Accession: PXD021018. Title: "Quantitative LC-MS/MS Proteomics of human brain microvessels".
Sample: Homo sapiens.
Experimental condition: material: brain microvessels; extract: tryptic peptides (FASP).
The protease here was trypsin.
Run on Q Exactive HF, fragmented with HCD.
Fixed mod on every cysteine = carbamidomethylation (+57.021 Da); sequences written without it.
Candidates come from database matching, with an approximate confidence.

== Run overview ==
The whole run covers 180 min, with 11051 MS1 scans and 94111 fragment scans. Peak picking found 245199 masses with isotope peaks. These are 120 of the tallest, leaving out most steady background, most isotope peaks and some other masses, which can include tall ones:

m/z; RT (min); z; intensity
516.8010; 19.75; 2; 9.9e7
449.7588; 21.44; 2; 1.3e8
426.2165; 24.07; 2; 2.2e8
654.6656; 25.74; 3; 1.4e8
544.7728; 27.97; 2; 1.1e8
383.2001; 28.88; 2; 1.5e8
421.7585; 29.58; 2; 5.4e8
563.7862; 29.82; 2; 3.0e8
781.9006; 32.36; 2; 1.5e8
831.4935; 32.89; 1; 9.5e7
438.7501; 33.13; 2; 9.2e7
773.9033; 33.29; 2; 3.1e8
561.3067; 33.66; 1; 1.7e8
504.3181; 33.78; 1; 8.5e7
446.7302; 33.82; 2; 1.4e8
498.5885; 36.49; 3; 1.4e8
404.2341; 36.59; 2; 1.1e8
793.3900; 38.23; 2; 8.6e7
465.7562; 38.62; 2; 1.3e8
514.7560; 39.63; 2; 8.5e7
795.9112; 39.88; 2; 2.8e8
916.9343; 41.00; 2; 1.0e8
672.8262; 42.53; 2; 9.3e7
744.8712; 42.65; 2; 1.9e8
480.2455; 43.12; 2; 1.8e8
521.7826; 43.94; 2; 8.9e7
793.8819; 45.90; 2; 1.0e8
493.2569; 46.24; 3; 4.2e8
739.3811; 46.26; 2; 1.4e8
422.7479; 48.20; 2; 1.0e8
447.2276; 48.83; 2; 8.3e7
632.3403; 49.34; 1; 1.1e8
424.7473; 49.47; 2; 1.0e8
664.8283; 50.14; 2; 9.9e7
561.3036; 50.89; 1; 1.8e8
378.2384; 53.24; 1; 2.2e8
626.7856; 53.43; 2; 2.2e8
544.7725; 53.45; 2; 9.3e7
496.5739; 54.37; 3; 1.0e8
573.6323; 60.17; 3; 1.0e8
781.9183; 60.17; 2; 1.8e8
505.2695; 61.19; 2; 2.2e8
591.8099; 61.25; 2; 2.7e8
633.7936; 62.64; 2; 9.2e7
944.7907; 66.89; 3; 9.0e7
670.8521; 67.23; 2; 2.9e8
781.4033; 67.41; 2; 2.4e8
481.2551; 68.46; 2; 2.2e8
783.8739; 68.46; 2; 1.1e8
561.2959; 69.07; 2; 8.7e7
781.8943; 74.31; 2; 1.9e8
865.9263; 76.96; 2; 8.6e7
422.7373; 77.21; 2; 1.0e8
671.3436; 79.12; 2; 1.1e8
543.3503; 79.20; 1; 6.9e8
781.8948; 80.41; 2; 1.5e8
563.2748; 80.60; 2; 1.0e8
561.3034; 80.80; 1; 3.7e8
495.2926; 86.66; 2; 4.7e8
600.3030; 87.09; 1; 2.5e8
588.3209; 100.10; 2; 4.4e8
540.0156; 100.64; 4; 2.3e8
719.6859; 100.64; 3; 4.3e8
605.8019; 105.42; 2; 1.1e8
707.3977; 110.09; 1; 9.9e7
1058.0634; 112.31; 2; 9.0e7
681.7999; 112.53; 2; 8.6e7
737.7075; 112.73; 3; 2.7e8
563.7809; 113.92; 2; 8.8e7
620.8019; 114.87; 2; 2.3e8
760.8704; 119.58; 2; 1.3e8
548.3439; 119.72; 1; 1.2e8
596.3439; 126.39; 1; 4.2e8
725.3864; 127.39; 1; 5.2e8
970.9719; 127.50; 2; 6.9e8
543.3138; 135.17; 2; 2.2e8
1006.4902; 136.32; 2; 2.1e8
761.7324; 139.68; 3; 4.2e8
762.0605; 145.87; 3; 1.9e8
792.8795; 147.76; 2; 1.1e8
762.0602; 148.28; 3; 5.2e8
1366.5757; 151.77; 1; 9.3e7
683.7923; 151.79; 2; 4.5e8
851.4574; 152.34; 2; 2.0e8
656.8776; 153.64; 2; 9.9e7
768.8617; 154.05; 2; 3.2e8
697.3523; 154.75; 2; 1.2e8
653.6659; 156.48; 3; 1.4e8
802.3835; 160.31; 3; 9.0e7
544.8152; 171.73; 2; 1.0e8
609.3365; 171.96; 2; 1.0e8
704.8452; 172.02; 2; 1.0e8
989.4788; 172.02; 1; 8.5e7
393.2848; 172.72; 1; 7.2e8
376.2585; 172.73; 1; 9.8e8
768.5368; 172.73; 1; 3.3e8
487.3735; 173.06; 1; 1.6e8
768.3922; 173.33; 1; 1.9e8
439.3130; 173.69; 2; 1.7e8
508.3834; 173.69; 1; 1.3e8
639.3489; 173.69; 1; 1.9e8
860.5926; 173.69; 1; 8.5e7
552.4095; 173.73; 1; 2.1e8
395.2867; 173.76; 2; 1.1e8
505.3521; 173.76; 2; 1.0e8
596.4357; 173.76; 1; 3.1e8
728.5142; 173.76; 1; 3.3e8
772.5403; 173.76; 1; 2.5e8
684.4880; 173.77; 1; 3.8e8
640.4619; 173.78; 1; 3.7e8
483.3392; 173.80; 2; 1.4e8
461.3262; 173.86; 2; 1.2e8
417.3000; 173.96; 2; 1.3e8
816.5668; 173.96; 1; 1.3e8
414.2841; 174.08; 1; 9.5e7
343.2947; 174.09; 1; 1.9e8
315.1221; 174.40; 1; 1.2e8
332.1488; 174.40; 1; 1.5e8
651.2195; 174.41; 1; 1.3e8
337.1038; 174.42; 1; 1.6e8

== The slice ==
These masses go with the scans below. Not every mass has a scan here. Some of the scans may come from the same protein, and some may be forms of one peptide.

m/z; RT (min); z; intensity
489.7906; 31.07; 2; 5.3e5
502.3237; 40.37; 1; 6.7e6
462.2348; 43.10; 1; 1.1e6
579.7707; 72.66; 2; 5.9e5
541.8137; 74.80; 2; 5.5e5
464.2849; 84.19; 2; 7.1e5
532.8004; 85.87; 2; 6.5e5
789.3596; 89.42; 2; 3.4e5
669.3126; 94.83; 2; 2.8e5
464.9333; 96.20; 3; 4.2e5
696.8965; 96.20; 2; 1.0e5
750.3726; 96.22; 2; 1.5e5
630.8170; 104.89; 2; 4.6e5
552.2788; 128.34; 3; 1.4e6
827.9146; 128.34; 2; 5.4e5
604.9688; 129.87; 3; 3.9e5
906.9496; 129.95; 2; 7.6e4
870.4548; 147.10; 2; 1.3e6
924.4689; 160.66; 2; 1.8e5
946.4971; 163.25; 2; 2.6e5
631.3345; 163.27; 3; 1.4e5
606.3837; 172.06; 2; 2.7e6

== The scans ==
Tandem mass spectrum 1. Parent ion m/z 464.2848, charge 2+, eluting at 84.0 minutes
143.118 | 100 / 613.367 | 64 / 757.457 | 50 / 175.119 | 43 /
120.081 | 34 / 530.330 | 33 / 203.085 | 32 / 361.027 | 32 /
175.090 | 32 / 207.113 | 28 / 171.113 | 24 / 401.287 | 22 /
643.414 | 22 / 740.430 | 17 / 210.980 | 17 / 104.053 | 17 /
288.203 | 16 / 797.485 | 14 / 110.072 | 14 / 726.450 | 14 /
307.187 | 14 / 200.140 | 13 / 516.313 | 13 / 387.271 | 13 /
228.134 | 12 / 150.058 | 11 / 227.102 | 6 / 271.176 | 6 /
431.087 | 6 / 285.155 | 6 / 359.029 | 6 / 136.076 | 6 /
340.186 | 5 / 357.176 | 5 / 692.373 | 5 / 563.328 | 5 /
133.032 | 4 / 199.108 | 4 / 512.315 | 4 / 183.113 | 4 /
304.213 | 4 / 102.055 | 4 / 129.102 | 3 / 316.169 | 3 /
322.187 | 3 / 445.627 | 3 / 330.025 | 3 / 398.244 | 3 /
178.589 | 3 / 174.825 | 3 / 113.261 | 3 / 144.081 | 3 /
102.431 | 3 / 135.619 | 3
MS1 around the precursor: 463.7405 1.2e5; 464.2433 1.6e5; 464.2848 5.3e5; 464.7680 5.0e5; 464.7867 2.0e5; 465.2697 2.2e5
ID: GINLEIIR
Assignment confidence: near certain
From: Inverted formin-2 (INF2, Q27J81)
Ions assigned: 102.055 immonium E, 143.118 a_2, 171.113 b_2, 175.119 y_1, 200.140 internal IN-CO, 228.134 internal IN, 271.176 y_2-NH3, 285.155 b_3, 288.203 y_2, 357.176 internal NLE, 398.244 b_4, 401.287 y_3, 512.315 y_4-H2O, 530.330 y_4, 643.414 y_5, 740.430 y_6-NH3, 757.457 y_6

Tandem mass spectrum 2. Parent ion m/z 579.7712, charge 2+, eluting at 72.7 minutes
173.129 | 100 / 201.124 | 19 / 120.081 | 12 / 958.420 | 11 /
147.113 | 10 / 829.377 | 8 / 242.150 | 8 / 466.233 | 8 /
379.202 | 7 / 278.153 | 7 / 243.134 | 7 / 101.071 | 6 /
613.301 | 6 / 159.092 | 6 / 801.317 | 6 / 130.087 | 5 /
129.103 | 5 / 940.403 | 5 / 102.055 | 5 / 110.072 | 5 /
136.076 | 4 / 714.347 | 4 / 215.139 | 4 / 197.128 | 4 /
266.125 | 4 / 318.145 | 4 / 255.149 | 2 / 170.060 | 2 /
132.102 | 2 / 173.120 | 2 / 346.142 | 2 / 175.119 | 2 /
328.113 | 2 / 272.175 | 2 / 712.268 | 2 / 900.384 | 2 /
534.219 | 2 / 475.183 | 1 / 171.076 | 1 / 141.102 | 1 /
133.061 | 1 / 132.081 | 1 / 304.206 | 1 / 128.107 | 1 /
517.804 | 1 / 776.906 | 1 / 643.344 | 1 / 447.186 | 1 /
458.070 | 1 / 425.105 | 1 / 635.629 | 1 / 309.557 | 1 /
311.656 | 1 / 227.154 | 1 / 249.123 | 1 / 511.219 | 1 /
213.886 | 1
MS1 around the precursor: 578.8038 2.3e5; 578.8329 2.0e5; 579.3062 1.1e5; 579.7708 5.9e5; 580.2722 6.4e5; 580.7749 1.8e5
ID: SLEDTFSTMK
Assignment confidence: near certain
From: Inverted formin-2 (INF2, Q27J81)
Ions assigned: 102.055 immonium E, 120.081 immonium F, 129.103 y_1-H2O, 130.087 y_1-NH3, 147.113 y_1, 173.129 a_2, 201.124 b_2, 215.139 internal LE-CO, 243.134 internal LE, 249.123 internal TF, 278.153 y_2, 379.202 y_3, 466.233 y_4, 613.301 y_5, 714.347 y_6, 829.377 y_7, 940.403 y_8-H2O, 958.420 y_8

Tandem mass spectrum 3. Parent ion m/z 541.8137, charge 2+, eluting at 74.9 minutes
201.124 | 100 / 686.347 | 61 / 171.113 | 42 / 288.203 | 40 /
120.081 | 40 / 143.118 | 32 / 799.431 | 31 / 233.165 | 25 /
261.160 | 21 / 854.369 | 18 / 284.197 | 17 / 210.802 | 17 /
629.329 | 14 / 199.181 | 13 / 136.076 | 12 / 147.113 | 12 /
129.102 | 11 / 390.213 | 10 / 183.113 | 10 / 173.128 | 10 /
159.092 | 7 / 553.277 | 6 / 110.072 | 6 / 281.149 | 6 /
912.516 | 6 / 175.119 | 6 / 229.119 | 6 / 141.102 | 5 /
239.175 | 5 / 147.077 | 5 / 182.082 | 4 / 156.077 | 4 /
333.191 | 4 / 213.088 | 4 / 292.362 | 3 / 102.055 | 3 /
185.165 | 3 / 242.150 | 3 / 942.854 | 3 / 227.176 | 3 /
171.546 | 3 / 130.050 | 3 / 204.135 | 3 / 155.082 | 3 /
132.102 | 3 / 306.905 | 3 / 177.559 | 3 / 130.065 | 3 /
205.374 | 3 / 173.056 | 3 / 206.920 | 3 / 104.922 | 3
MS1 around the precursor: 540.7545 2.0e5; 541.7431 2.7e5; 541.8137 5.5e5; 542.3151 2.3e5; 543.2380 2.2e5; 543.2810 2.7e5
ID: AVILGPEDLR
Assignment confidence: near certain
From: Inverted formin-2 (INF2, Q27J81)
Ions assigned: 102.055 immonium E, 143.118 a_2, 171.113 b_2, 175.119 y_1, 284.197 b_3, 288.203 y_2, 629.329 y_5, 686.347 y_6, 799.431 y_7, 912.516 y_8

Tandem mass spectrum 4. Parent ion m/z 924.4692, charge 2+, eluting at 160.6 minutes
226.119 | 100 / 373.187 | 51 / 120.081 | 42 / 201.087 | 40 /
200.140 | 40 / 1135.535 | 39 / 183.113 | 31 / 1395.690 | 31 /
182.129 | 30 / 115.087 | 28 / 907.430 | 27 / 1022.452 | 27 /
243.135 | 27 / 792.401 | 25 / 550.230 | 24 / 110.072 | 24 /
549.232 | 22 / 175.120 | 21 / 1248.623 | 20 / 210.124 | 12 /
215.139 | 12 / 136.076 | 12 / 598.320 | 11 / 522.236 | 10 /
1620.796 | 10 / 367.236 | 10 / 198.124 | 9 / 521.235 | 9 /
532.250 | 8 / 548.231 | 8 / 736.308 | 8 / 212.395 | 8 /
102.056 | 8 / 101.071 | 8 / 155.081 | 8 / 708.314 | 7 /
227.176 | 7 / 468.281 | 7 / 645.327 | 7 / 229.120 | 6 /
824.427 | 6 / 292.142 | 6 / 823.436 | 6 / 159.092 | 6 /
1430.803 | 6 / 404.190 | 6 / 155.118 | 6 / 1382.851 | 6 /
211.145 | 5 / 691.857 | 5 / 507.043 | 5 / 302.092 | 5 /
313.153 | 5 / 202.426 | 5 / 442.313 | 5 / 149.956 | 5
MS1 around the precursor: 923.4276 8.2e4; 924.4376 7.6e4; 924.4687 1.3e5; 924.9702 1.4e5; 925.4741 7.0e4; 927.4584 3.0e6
ID: QVPQFILDDFIQNDR
Assignment confidence: near certain
From: ATP-dependent RNA helicase A (DHX9, Q08211)
Ions assigned: 101.071 a_1, 120.081 immonium F, 175.120 y_1, 200.140 a_2, 210.124 b_2-H2O, 373.187 internal PQF, 404.190 y_3, 532.250 y_4, 645.327 y_5, 792.401 y_6, 907.430 y_7, 1022.452 y_8, 1135.535 y_9, 1248.623 y_10, 1395.690 y_11, 1620.796 y_13

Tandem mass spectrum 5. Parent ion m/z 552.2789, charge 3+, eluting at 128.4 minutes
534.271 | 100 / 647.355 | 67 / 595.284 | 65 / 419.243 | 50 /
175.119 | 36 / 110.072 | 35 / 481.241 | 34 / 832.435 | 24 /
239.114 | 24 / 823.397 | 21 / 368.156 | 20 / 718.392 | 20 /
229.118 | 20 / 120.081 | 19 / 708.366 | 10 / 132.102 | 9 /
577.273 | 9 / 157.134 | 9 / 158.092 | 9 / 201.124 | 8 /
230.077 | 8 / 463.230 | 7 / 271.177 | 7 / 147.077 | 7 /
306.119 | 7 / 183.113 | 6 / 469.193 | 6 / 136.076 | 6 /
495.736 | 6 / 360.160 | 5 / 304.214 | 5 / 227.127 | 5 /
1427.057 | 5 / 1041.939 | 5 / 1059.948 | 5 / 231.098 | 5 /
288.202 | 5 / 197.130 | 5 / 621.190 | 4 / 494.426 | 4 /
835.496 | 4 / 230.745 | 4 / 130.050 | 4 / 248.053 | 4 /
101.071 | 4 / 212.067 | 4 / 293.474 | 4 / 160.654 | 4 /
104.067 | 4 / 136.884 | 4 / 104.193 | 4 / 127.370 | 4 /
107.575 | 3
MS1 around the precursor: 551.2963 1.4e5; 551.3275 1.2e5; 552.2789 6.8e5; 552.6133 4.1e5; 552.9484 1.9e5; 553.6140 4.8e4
ID: HTEINLDNAIDMIR
Assignment confidence: near certain
From: NAD(P) transhydrogenase, mitochondrial (NNT, Q13423)
Ions assigned: 110.072 immonium H, 158.092 y_1-NH3, 175.119 y_1, 201.124 internal LD-CO, 229.118 internal LD, 230.077 internal DN, 231.098 internal TE, 239.114 b_2, 271.177 y_2-NH3, 288.202 y_2, 360.160 internal IDM, 368.156 b_3, 419.243 y_3, 463.230 b_4-H2O, 481.241 b_4, 495.736 b_9-H2O^2, 534.271 y_4, 577.273 b_5-H2O, 595.284 b_5, 647.355 y_5, 708.366 b_6, 718.392 y_6, 823.397 b_7, 832.435 y_7

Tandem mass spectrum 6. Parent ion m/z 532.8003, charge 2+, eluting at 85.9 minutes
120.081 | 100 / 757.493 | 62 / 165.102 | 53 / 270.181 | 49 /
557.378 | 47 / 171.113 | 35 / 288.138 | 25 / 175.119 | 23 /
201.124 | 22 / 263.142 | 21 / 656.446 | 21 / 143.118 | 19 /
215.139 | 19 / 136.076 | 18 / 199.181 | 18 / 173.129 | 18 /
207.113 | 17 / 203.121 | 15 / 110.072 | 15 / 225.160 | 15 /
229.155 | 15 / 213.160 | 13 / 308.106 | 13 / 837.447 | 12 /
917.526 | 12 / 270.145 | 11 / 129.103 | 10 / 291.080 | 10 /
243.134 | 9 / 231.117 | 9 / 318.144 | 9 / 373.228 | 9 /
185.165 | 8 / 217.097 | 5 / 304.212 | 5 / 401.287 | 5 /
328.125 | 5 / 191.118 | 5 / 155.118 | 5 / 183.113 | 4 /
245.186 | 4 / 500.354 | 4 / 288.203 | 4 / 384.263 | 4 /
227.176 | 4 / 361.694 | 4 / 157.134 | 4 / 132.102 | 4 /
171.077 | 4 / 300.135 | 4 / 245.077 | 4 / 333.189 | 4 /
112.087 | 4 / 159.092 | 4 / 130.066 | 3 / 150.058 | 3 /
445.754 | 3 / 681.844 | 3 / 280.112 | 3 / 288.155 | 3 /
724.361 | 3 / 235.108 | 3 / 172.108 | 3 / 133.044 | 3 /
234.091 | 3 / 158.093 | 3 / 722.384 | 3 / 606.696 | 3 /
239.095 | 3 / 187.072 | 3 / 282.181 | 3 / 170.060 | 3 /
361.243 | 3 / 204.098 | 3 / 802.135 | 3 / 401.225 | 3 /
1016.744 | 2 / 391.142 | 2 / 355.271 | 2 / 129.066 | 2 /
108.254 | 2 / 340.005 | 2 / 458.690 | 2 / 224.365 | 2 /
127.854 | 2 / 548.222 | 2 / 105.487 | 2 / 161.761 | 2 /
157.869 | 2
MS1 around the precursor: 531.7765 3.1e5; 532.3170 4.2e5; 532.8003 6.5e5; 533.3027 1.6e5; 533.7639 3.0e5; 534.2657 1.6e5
ID: FCTVGVLLR
Assignment confidence: near certain
From: ATP-dependent RNA helicase A (DHX9, Q08211)
Ions assigned: 112.087 immonium R-NH3, 120.081 immonium F, 133.044 immonium C(cam), 158.093 y_1-NH3, 175.119 y_1, 270.181 internal GVL, 280.112 a_2, 288.203 y_2, 308.106 b_2, 384.263 y_3-NH3, 391.142 b_3-H2O, 401.287 y_3, 500.354 y_4, 557.378 y_5, 656.446 y_6, 757.493 y_7, 917.526 y_8

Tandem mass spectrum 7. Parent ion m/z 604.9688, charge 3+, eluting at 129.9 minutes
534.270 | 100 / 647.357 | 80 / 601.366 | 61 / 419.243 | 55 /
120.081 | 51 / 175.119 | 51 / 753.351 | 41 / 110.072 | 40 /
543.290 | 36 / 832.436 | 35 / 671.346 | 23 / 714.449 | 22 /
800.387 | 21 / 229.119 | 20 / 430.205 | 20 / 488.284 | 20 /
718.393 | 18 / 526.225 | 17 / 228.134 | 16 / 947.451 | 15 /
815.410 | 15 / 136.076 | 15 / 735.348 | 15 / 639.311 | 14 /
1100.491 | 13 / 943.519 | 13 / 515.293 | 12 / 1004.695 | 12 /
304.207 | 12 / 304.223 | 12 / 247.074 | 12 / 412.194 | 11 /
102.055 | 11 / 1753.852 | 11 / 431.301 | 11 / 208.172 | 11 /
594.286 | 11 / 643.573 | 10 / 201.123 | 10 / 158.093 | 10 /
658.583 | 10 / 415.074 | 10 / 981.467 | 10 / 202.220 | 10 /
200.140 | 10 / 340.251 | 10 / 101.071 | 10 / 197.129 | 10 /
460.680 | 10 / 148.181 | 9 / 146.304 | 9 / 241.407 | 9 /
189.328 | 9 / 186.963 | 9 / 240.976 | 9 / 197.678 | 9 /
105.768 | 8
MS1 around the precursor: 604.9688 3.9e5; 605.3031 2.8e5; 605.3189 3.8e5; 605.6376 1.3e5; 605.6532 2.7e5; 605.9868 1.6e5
Against scan 5, the neutral mass is about 158.07 Da heavier. Shared peaks include scan 5's y_1, y_3, y_4, y_5, y_6 and y_7. Moved by the same mass: scan 5's b_3 to 526.225 (b_5 here), b_4 to 639.311 (b_6 here), b_5 to 753.351 (b_7 here), b_7 to 981.467 (b_9 here).
ID: GTHTEINLDNAIDMIR
Assignment confidence: near certain
From: NAD(P) transhydrogenase, mitochondrial (NNT, Q13423)
Ions assigned: 102.055 immonium E, 110.072 immonium H, 158.093 y_1-NH3, 175.119 y_1, 200.140 internal IN-CO, 201.123 internal LD-CO, 228.134 internal IN, 229.119 internal LD, 247.074 internal DM, 419.243 y_3, 526.225 b_5, 534.270 y_4, 639.311 b_6, 647.357 y_5, 718.393 y_6, 735.348 b_7-H2O, 753.351 b_7, 815.410 y_7-NH3, 832.436 y_7, 947.451 y_8, 981.467 b_9

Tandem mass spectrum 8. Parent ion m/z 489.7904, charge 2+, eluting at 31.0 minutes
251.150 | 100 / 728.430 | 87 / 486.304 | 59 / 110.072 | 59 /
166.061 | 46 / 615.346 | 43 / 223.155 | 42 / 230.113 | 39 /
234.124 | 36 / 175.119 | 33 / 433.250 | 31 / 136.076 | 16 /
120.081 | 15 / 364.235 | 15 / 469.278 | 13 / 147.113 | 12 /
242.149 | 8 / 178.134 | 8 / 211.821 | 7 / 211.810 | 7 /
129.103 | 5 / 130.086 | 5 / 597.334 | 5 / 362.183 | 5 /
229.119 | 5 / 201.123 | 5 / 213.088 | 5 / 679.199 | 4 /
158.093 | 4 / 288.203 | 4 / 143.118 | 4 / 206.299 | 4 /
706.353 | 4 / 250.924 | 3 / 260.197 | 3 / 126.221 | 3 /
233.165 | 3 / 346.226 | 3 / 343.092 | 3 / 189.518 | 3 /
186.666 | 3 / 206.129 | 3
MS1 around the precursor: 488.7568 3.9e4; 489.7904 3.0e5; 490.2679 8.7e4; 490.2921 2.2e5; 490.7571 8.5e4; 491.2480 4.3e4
ID: LHLEPTLR
Assignment confidence: near certain
From: Inverted formin-2 (INF2, Q27J81)
Ions assigned: 110.072 immonium H, 158.093 y_1-NH3, 175.119 y_1, 223.155 a_2, 251.150 b_2, 288.203 y_2, 346.226 b_3-H2O, 364.235 b_3, 433.250 y_7^2, 469.278 y_4-NH3, 486.304 y_4, 597.334 y_5-H2O, 615.346 y_5, 728.430 y_6

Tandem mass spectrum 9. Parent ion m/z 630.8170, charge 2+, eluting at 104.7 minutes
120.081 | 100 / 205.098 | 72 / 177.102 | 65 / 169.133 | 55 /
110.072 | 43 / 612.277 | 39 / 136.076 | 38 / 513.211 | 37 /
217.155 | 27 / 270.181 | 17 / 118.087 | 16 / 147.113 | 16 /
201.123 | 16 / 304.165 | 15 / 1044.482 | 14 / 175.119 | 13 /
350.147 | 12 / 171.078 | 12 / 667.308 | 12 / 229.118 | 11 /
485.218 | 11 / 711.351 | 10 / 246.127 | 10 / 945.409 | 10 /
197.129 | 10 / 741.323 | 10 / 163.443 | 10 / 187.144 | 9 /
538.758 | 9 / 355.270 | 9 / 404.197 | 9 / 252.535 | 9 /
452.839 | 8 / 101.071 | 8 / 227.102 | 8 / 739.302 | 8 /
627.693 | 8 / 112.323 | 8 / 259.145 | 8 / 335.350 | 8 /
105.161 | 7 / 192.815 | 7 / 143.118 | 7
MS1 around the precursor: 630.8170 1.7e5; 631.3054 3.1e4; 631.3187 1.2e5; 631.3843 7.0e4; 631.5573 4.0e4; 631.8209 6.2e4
ID: GFVEPDHYVVV
Assignment confidence: near certain
From: Transferrin receptor protein 1 (TFRC, P02786)
Ions assigned: 110.072 immonium H, 118.087 y_1, 120.081 immonium F, 136.076 immonium Y, 177.102 a_2, 201.123 internal VE-CO, 205.098 b_2, 217.155 y_2, 227.102 internal EP, 229.118 internal VE, 304.165 b_3, 350.147 internal PDH, 513.211 internal PDHY, 612.277 internal PDHYV, 711.351 internal PDHYVV, 945.409 b_8, 1044.482 b_9

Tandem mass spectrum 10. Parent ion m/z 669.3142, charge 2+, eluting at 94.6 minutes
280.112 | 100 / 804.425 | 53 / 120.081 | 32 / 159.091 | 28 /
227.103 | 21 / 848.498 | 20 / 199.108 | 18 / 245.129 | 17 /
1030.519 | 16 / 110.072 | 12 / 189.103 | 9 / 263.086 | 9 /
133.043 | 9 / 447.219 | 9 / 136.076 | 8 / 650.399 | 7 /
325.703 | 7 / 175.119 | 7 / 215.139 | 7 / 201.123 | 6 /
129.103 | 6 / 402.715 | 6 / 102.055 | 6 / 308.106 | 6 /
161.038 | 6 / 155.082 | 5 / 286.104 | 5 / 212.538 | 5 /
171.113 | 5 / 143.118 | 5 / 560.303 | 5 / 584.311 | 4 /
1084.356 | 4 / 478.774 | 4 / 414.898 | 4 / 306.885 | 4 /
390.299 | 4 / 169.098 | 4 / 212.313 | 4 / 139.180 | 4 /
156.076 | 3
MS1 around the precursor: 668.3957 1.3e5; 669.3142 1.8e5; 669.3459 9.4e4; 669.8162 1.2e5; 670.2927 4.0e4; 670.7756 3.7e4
ID: CFPEPFINEGK
Assignment confidence: likely
From: ATP-dependent RNA helicase A (DHX9, Q08211), if the peptide is right
Ions assigned: 102.055 immonium E, 120.081 immonium F, 129.103 y_1-H2O, 133.043 a_1, 199.108 internal PE-CO, 227.103 internal PE, 245.129 internal FP, 280.112 a_2, 308.106 b_2, 402.715 y_7^2, 447.219 y_4, 560.303 y_5, 584.311 internal PEPFI, 804.425 y_7, 1030.519 y_9

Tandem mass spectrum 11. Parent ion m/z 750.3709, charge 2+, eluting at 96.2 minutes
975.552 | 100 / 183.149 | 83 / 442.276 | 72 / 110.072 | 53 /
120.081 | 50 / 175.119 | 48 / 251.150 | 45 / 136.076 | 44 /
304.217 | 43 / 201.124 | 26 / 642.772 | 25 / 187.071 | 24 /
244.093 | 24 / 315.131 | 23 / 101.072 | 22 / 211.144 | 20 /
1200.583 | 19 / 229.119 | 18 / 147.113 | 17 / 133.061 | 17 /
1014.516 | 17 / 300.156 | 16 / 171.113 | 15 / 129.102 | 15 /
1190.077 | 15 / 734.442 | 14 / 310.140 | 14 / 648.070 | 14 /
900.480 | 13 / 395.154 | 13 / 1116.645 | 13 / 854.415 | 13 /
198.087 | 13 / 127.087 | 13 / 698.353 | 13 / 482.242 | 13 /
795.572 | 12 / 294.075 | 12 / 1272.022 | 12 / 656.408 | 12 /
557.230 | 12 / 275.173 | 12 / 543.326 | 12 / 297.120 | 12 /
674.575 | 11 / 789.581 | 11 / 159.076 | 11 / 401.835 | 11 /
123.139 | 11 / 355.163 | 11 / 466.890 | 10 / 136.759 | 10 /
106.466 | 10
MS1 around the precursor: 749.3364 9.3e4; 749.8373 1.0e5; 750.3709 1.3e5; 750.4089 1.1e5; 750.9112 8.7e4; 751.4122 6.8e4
ID: DALDANDELTPLGR
Assignment confidence: near certain
From: ATP-dependent RNA helicase A (DHX9, Q08211)
Ions assigned: 159.076 a_2, 175.119 y_1, 187.071 b_2, 300.156 b_3, 442.276 y_4, 543.326 y_5, 656.408 y_6, 900.480 y_8, 1014.516 y_9, 1200.583 y_11

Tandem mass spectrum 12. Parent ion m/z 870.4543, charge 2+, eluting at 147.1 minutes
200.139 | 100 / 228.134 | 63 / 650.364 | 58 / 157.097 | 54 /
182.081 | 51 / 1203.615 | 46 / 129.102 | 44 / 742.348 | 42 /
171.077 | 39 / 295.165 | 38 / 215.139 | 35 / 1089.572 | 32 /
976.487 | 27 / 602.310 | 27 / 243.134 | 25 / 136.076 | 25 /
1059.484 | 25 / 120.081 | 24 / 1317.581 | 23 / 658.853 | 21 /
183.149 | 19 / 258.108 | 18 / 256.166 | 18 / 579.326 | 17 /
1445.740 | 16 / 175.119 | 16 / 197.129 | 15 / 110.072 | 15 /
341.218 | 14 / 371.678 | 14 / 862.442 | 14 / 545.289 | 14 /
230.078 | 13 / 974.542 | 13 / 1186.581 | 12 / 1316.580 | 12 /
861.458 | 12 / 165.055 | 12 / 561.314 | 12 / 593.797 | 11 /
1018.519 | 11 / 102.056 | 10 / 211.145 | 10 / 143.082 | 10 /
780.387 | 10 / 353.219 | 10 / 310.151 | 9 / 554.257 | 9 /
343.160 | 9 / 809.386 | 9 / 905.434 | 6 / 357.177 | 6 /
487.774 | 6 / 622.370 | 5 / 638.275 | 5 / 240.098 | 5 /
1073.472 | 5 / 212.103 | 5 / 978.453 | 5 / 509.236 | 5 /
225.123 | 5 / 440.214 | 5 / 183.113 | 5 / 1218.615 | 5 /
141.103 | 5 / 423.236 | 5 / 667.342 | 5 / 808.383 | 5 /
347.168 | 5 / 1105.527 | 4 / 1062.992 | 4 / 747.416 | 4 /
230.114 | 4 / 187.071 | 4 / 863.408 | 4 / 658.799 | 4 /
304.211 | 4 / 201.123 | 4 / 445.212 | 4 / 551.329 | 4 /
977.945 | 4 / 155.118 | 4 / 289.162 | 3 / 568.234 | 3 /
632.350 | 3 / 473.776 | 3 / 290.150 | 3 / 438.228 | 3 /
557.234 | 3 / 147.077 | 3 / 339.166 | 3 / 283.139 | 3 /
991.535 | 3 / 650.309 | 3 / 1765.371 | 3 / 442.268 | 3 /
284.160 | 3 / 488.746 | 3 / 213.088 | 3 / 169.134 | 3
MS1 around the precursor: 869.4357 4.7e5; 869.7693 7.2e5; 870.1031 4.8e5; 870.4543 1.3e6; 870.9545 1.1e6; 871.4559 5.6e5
ID: NIITHAPNLDNIELY
Assignment confidence: near certain
From: Protein NDRG2 (NDRG2, Q9UN36)
Ions assigned: 102.056 immonium E, 110.072 immonium H, 136.076 immonium Y, 182.081 y_1, 197.129 internal IT-H2O, 200.139 a_2, 212.103 internal PN, 215.139 internal IT, 225.123 internal IE-H2O, 228.134 b_2, 230.078 internal DN, 243.134 internal IE, 283.139 internal APN, 295.165 y_2, 310.151 internal THA, 339.166 internal NIE-H2O, 341.218 b_3, 343.160 internal NLD, 357.177 internal NIE, 423.236 internal ITHA, 440.214 internal PNLD, 442.268 b_4, 487.774 b_9^2, 545.289 b_10^2, 551.329 a_5, 554.257 internal PNLDN, 561.314 b_5-H2O, 579.326 b_5, 593.797 b_11-NH3^2, 602.310 b_11^2, 622.370 a_6, 632.350 b_6-H2O, 650.364 b_6, 658.853 b_12^2, 667.342 internal PNLDNI, 747.416 b_7, 861.458 b_8, 974.542 b_9, 1089.572 b_10, 1186.581 b_11-NH3, 1203.615 b_11, 1445.740 b_13

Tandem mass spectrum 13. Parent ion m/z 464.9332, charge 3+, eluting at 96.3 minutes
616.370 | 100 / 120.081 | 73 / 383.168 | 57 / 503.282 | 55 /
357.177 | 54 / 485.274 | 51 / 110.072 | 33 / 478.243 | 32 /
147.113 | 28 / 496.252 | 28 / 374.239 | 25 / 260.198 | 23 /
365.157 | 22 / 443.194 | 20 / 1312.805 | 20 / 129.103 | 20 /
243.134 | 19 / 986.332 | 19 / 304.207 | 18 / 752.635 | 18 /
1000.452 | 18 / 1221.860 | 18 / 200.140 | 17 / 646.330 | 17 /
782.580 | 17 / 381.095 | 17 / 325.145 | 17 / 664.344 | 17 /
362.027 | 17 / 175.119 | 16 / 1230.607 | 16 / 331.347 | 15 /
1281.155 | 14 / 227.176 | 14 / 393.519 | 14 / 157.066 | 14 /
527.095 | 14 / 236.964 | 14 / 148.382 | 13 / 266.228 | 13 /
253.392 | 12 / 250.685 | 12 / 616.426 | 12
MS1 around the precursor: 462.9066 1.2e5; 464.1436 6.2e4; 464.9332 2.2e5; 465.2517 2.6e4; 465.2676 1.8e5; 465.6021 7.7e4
ID: GSHTLPALLENLK
Assignment confidence: near certain
From: Transferrin receptor protein 1 (TFRC, P02786)
Ions assigned: 110.072 immonium H, 129.103 y_1-H2O, 147.113 y_1, 227.176 internal LL, 243.134 internal LE, 260.198 y_2, 357.177 internal LEN, 365.157 b_4-H2O, 374.239 y_3, 383.168 b_4, 478.243 b_5-H2O, 485.274 y_4-H2O, 496.252 b_5, 503.282 y_4, 616.370 y_5, 646.330 b_7-H2O, 664.344 b_7

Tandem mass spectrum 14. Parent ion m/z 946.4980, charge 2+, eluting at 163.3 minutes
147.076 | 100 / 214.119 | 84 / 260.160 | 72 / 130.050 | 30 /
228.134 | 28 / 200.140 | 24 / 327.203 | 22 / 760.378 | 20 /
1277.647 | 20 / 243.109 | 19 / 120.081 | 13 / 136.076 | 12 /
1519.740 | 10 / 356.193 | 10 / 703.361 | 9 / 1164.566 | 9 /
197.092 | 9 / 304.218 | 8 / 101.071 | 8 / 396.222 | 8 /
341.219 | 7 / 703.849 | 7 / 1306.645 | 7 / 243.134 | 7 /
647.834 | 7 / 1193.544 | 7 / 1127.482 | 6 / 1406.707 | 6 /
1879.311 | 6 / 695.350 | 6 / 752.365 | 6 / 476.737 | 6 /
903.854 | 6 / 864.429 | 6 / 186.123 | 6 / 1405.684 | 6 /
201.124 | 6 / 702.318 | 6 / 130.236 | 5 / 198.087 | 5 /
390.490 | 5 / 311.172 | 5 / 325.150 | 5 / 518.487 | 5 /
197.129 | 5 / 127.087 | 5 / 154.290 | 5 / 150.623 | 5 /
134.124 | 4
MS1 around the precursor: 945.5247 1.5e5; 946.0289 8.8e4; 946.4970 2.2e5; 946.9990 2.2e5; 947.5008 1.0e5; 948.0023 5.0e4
ID: VNLSQDLEHQLQNIIQ
Assignment confidence: near certain
From: ATP-dependent RNA helicase A (DHX9, Q08211)
Ions assigned: 101.071 immonium Q, 130.050 y_1-NH3, 147.076 y_1, 186.123 a_2, 197.092 b_2-NH3, 200.140 internal NL-CO, 201.124 internal LS, 214.119 b_2, 228.134 internal NL, 243.109 internal QN, 243.134 y_2-NH3, 260.160 y_2, 327.203 b_3, 341.219 internal NII, 356.193 internal LQN, 396.222 b_4-H2O, 703.361 b_12^2, 760.378 b_13^2, 1164.566 b_10, 1277.647 b_11, 1519.740 b_13

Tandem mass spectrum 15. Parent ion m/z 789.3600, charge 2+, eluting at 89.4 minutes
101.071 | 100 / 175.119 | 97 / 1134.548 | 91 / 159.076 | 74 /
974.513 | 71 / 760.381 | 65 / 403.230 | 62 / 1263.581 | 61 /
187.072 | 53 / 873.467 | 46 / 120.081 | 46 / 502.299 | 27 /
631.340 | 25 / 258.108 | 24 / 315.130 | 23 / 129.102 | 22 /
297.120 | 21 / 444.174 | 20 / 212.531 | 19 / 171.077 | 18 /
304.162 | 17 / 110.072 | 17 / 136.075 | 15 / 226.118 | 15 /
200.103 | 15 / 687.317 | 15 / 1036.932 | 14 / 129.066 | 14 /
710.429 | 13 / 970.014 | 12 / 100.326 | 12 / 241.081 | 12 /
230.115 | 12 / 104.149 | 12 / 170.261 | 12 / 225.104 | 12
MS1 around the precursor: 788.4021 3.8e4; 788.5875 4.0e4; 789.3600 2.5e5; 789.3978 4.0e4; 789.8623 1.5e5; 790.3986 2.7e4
ID: DAQECTLEEVVER
Assignment confidence: near certain
From: Inverted formin-2 (INF2, Q27J81)
Ions assigned: 101.071 immonium Q, 159.076 a_2, 175.119 y_1, 187.072 b_2, 200.103 internal AQ, 230.115 internal QE-CO, 258.108 internal QE, 297.120 b_3-H2O, 304.162 y_2, 315.130 b_3, 403.230 y_3, 444.174 b_4, 502.299 y_4, 631.340 y_5, 687.317 y_11-H2O^2, 760.381 y_6, 873.467 y_7, 974.513 y_8, 1134.548 y_9, 1263.581 y_10

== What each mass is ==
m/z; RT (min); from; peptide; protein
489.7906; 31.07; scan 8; LHLEPTLR; INF2
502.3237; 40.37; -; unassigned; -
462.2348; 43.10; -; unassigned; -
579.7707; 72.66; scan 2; SLEDTFSTMK; INF2
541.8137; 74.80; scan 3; AVILGPEDLR; INF2
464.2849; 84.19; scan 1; GINLEIIR; INF2
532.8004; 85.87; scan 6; FCTVGVLLR; DHX9
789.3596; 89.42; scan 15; DAQECTLEEVVER; INF2
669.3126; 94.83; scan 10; CFPEPFINEGK (uncertain); DHX9, if the peptide is right
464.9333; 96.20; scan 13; GSHTLPALLENLK; TFRC
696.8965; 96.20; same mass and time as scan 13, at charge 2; GSHTLPALLENLK; TFRC
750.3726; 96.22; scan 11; DALDANDELTPLGR; DHX9
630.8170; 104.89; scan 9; GFVEPDHYVVV; TFRC
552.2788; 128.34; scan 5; HTEINLDNAIDMIR; NNT
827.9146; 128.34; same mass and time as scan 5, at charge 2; HTEINLDNAIDMIR; NNT
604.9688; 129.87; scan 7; GTHTEINLDNAIDMIR; NNT
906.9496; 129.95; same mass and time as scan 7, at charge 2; GTHTEINLDNAIDMIR; NNT
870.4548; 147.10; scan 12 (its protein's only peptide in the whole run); NIITHAPNLDNIELY; NDRG2 (rests on one peptide)
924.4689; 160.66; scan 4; QVPQFILDDFIQNDR; DHX9
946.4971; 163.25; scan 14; VNLSQDLEHQLQNIIQ; DHX9
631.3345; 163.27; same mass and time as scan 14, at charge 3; VNLSQDLEHQLQNIIQ; DHX9
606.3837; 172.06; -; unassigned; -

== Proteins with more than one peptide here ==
- Scans 1, 2, 3, 8 and 15: 5 peptides of Inverted formin-2 (INF2, Q27J81). These scans cover residues 203-212, 299-306, 328-340, 830-837 and 905-914 of its 1249 residues.
- Scans 4, 6, 11 and 14: 4 peptides of ATP-dependent RNA helicase A (DHX9, Q08211). These scans cover residues 276-291, 420-434, 488-496 and 840-853 of its 1270 residues. Scan 10 may belong here too.
- Scans 5 and 7: 2 peptides of NAD(P) transhydrogenase, mitochondrial (NNT, Q13423). These scans cover residues 907-922 of its 1086 residues.
- Scans 9 and 13: 2 peptides of Transferrin receptor protein 1 (TFRC, P02786). These scans cover residues 395-405 and 705-717 of its 760 residues.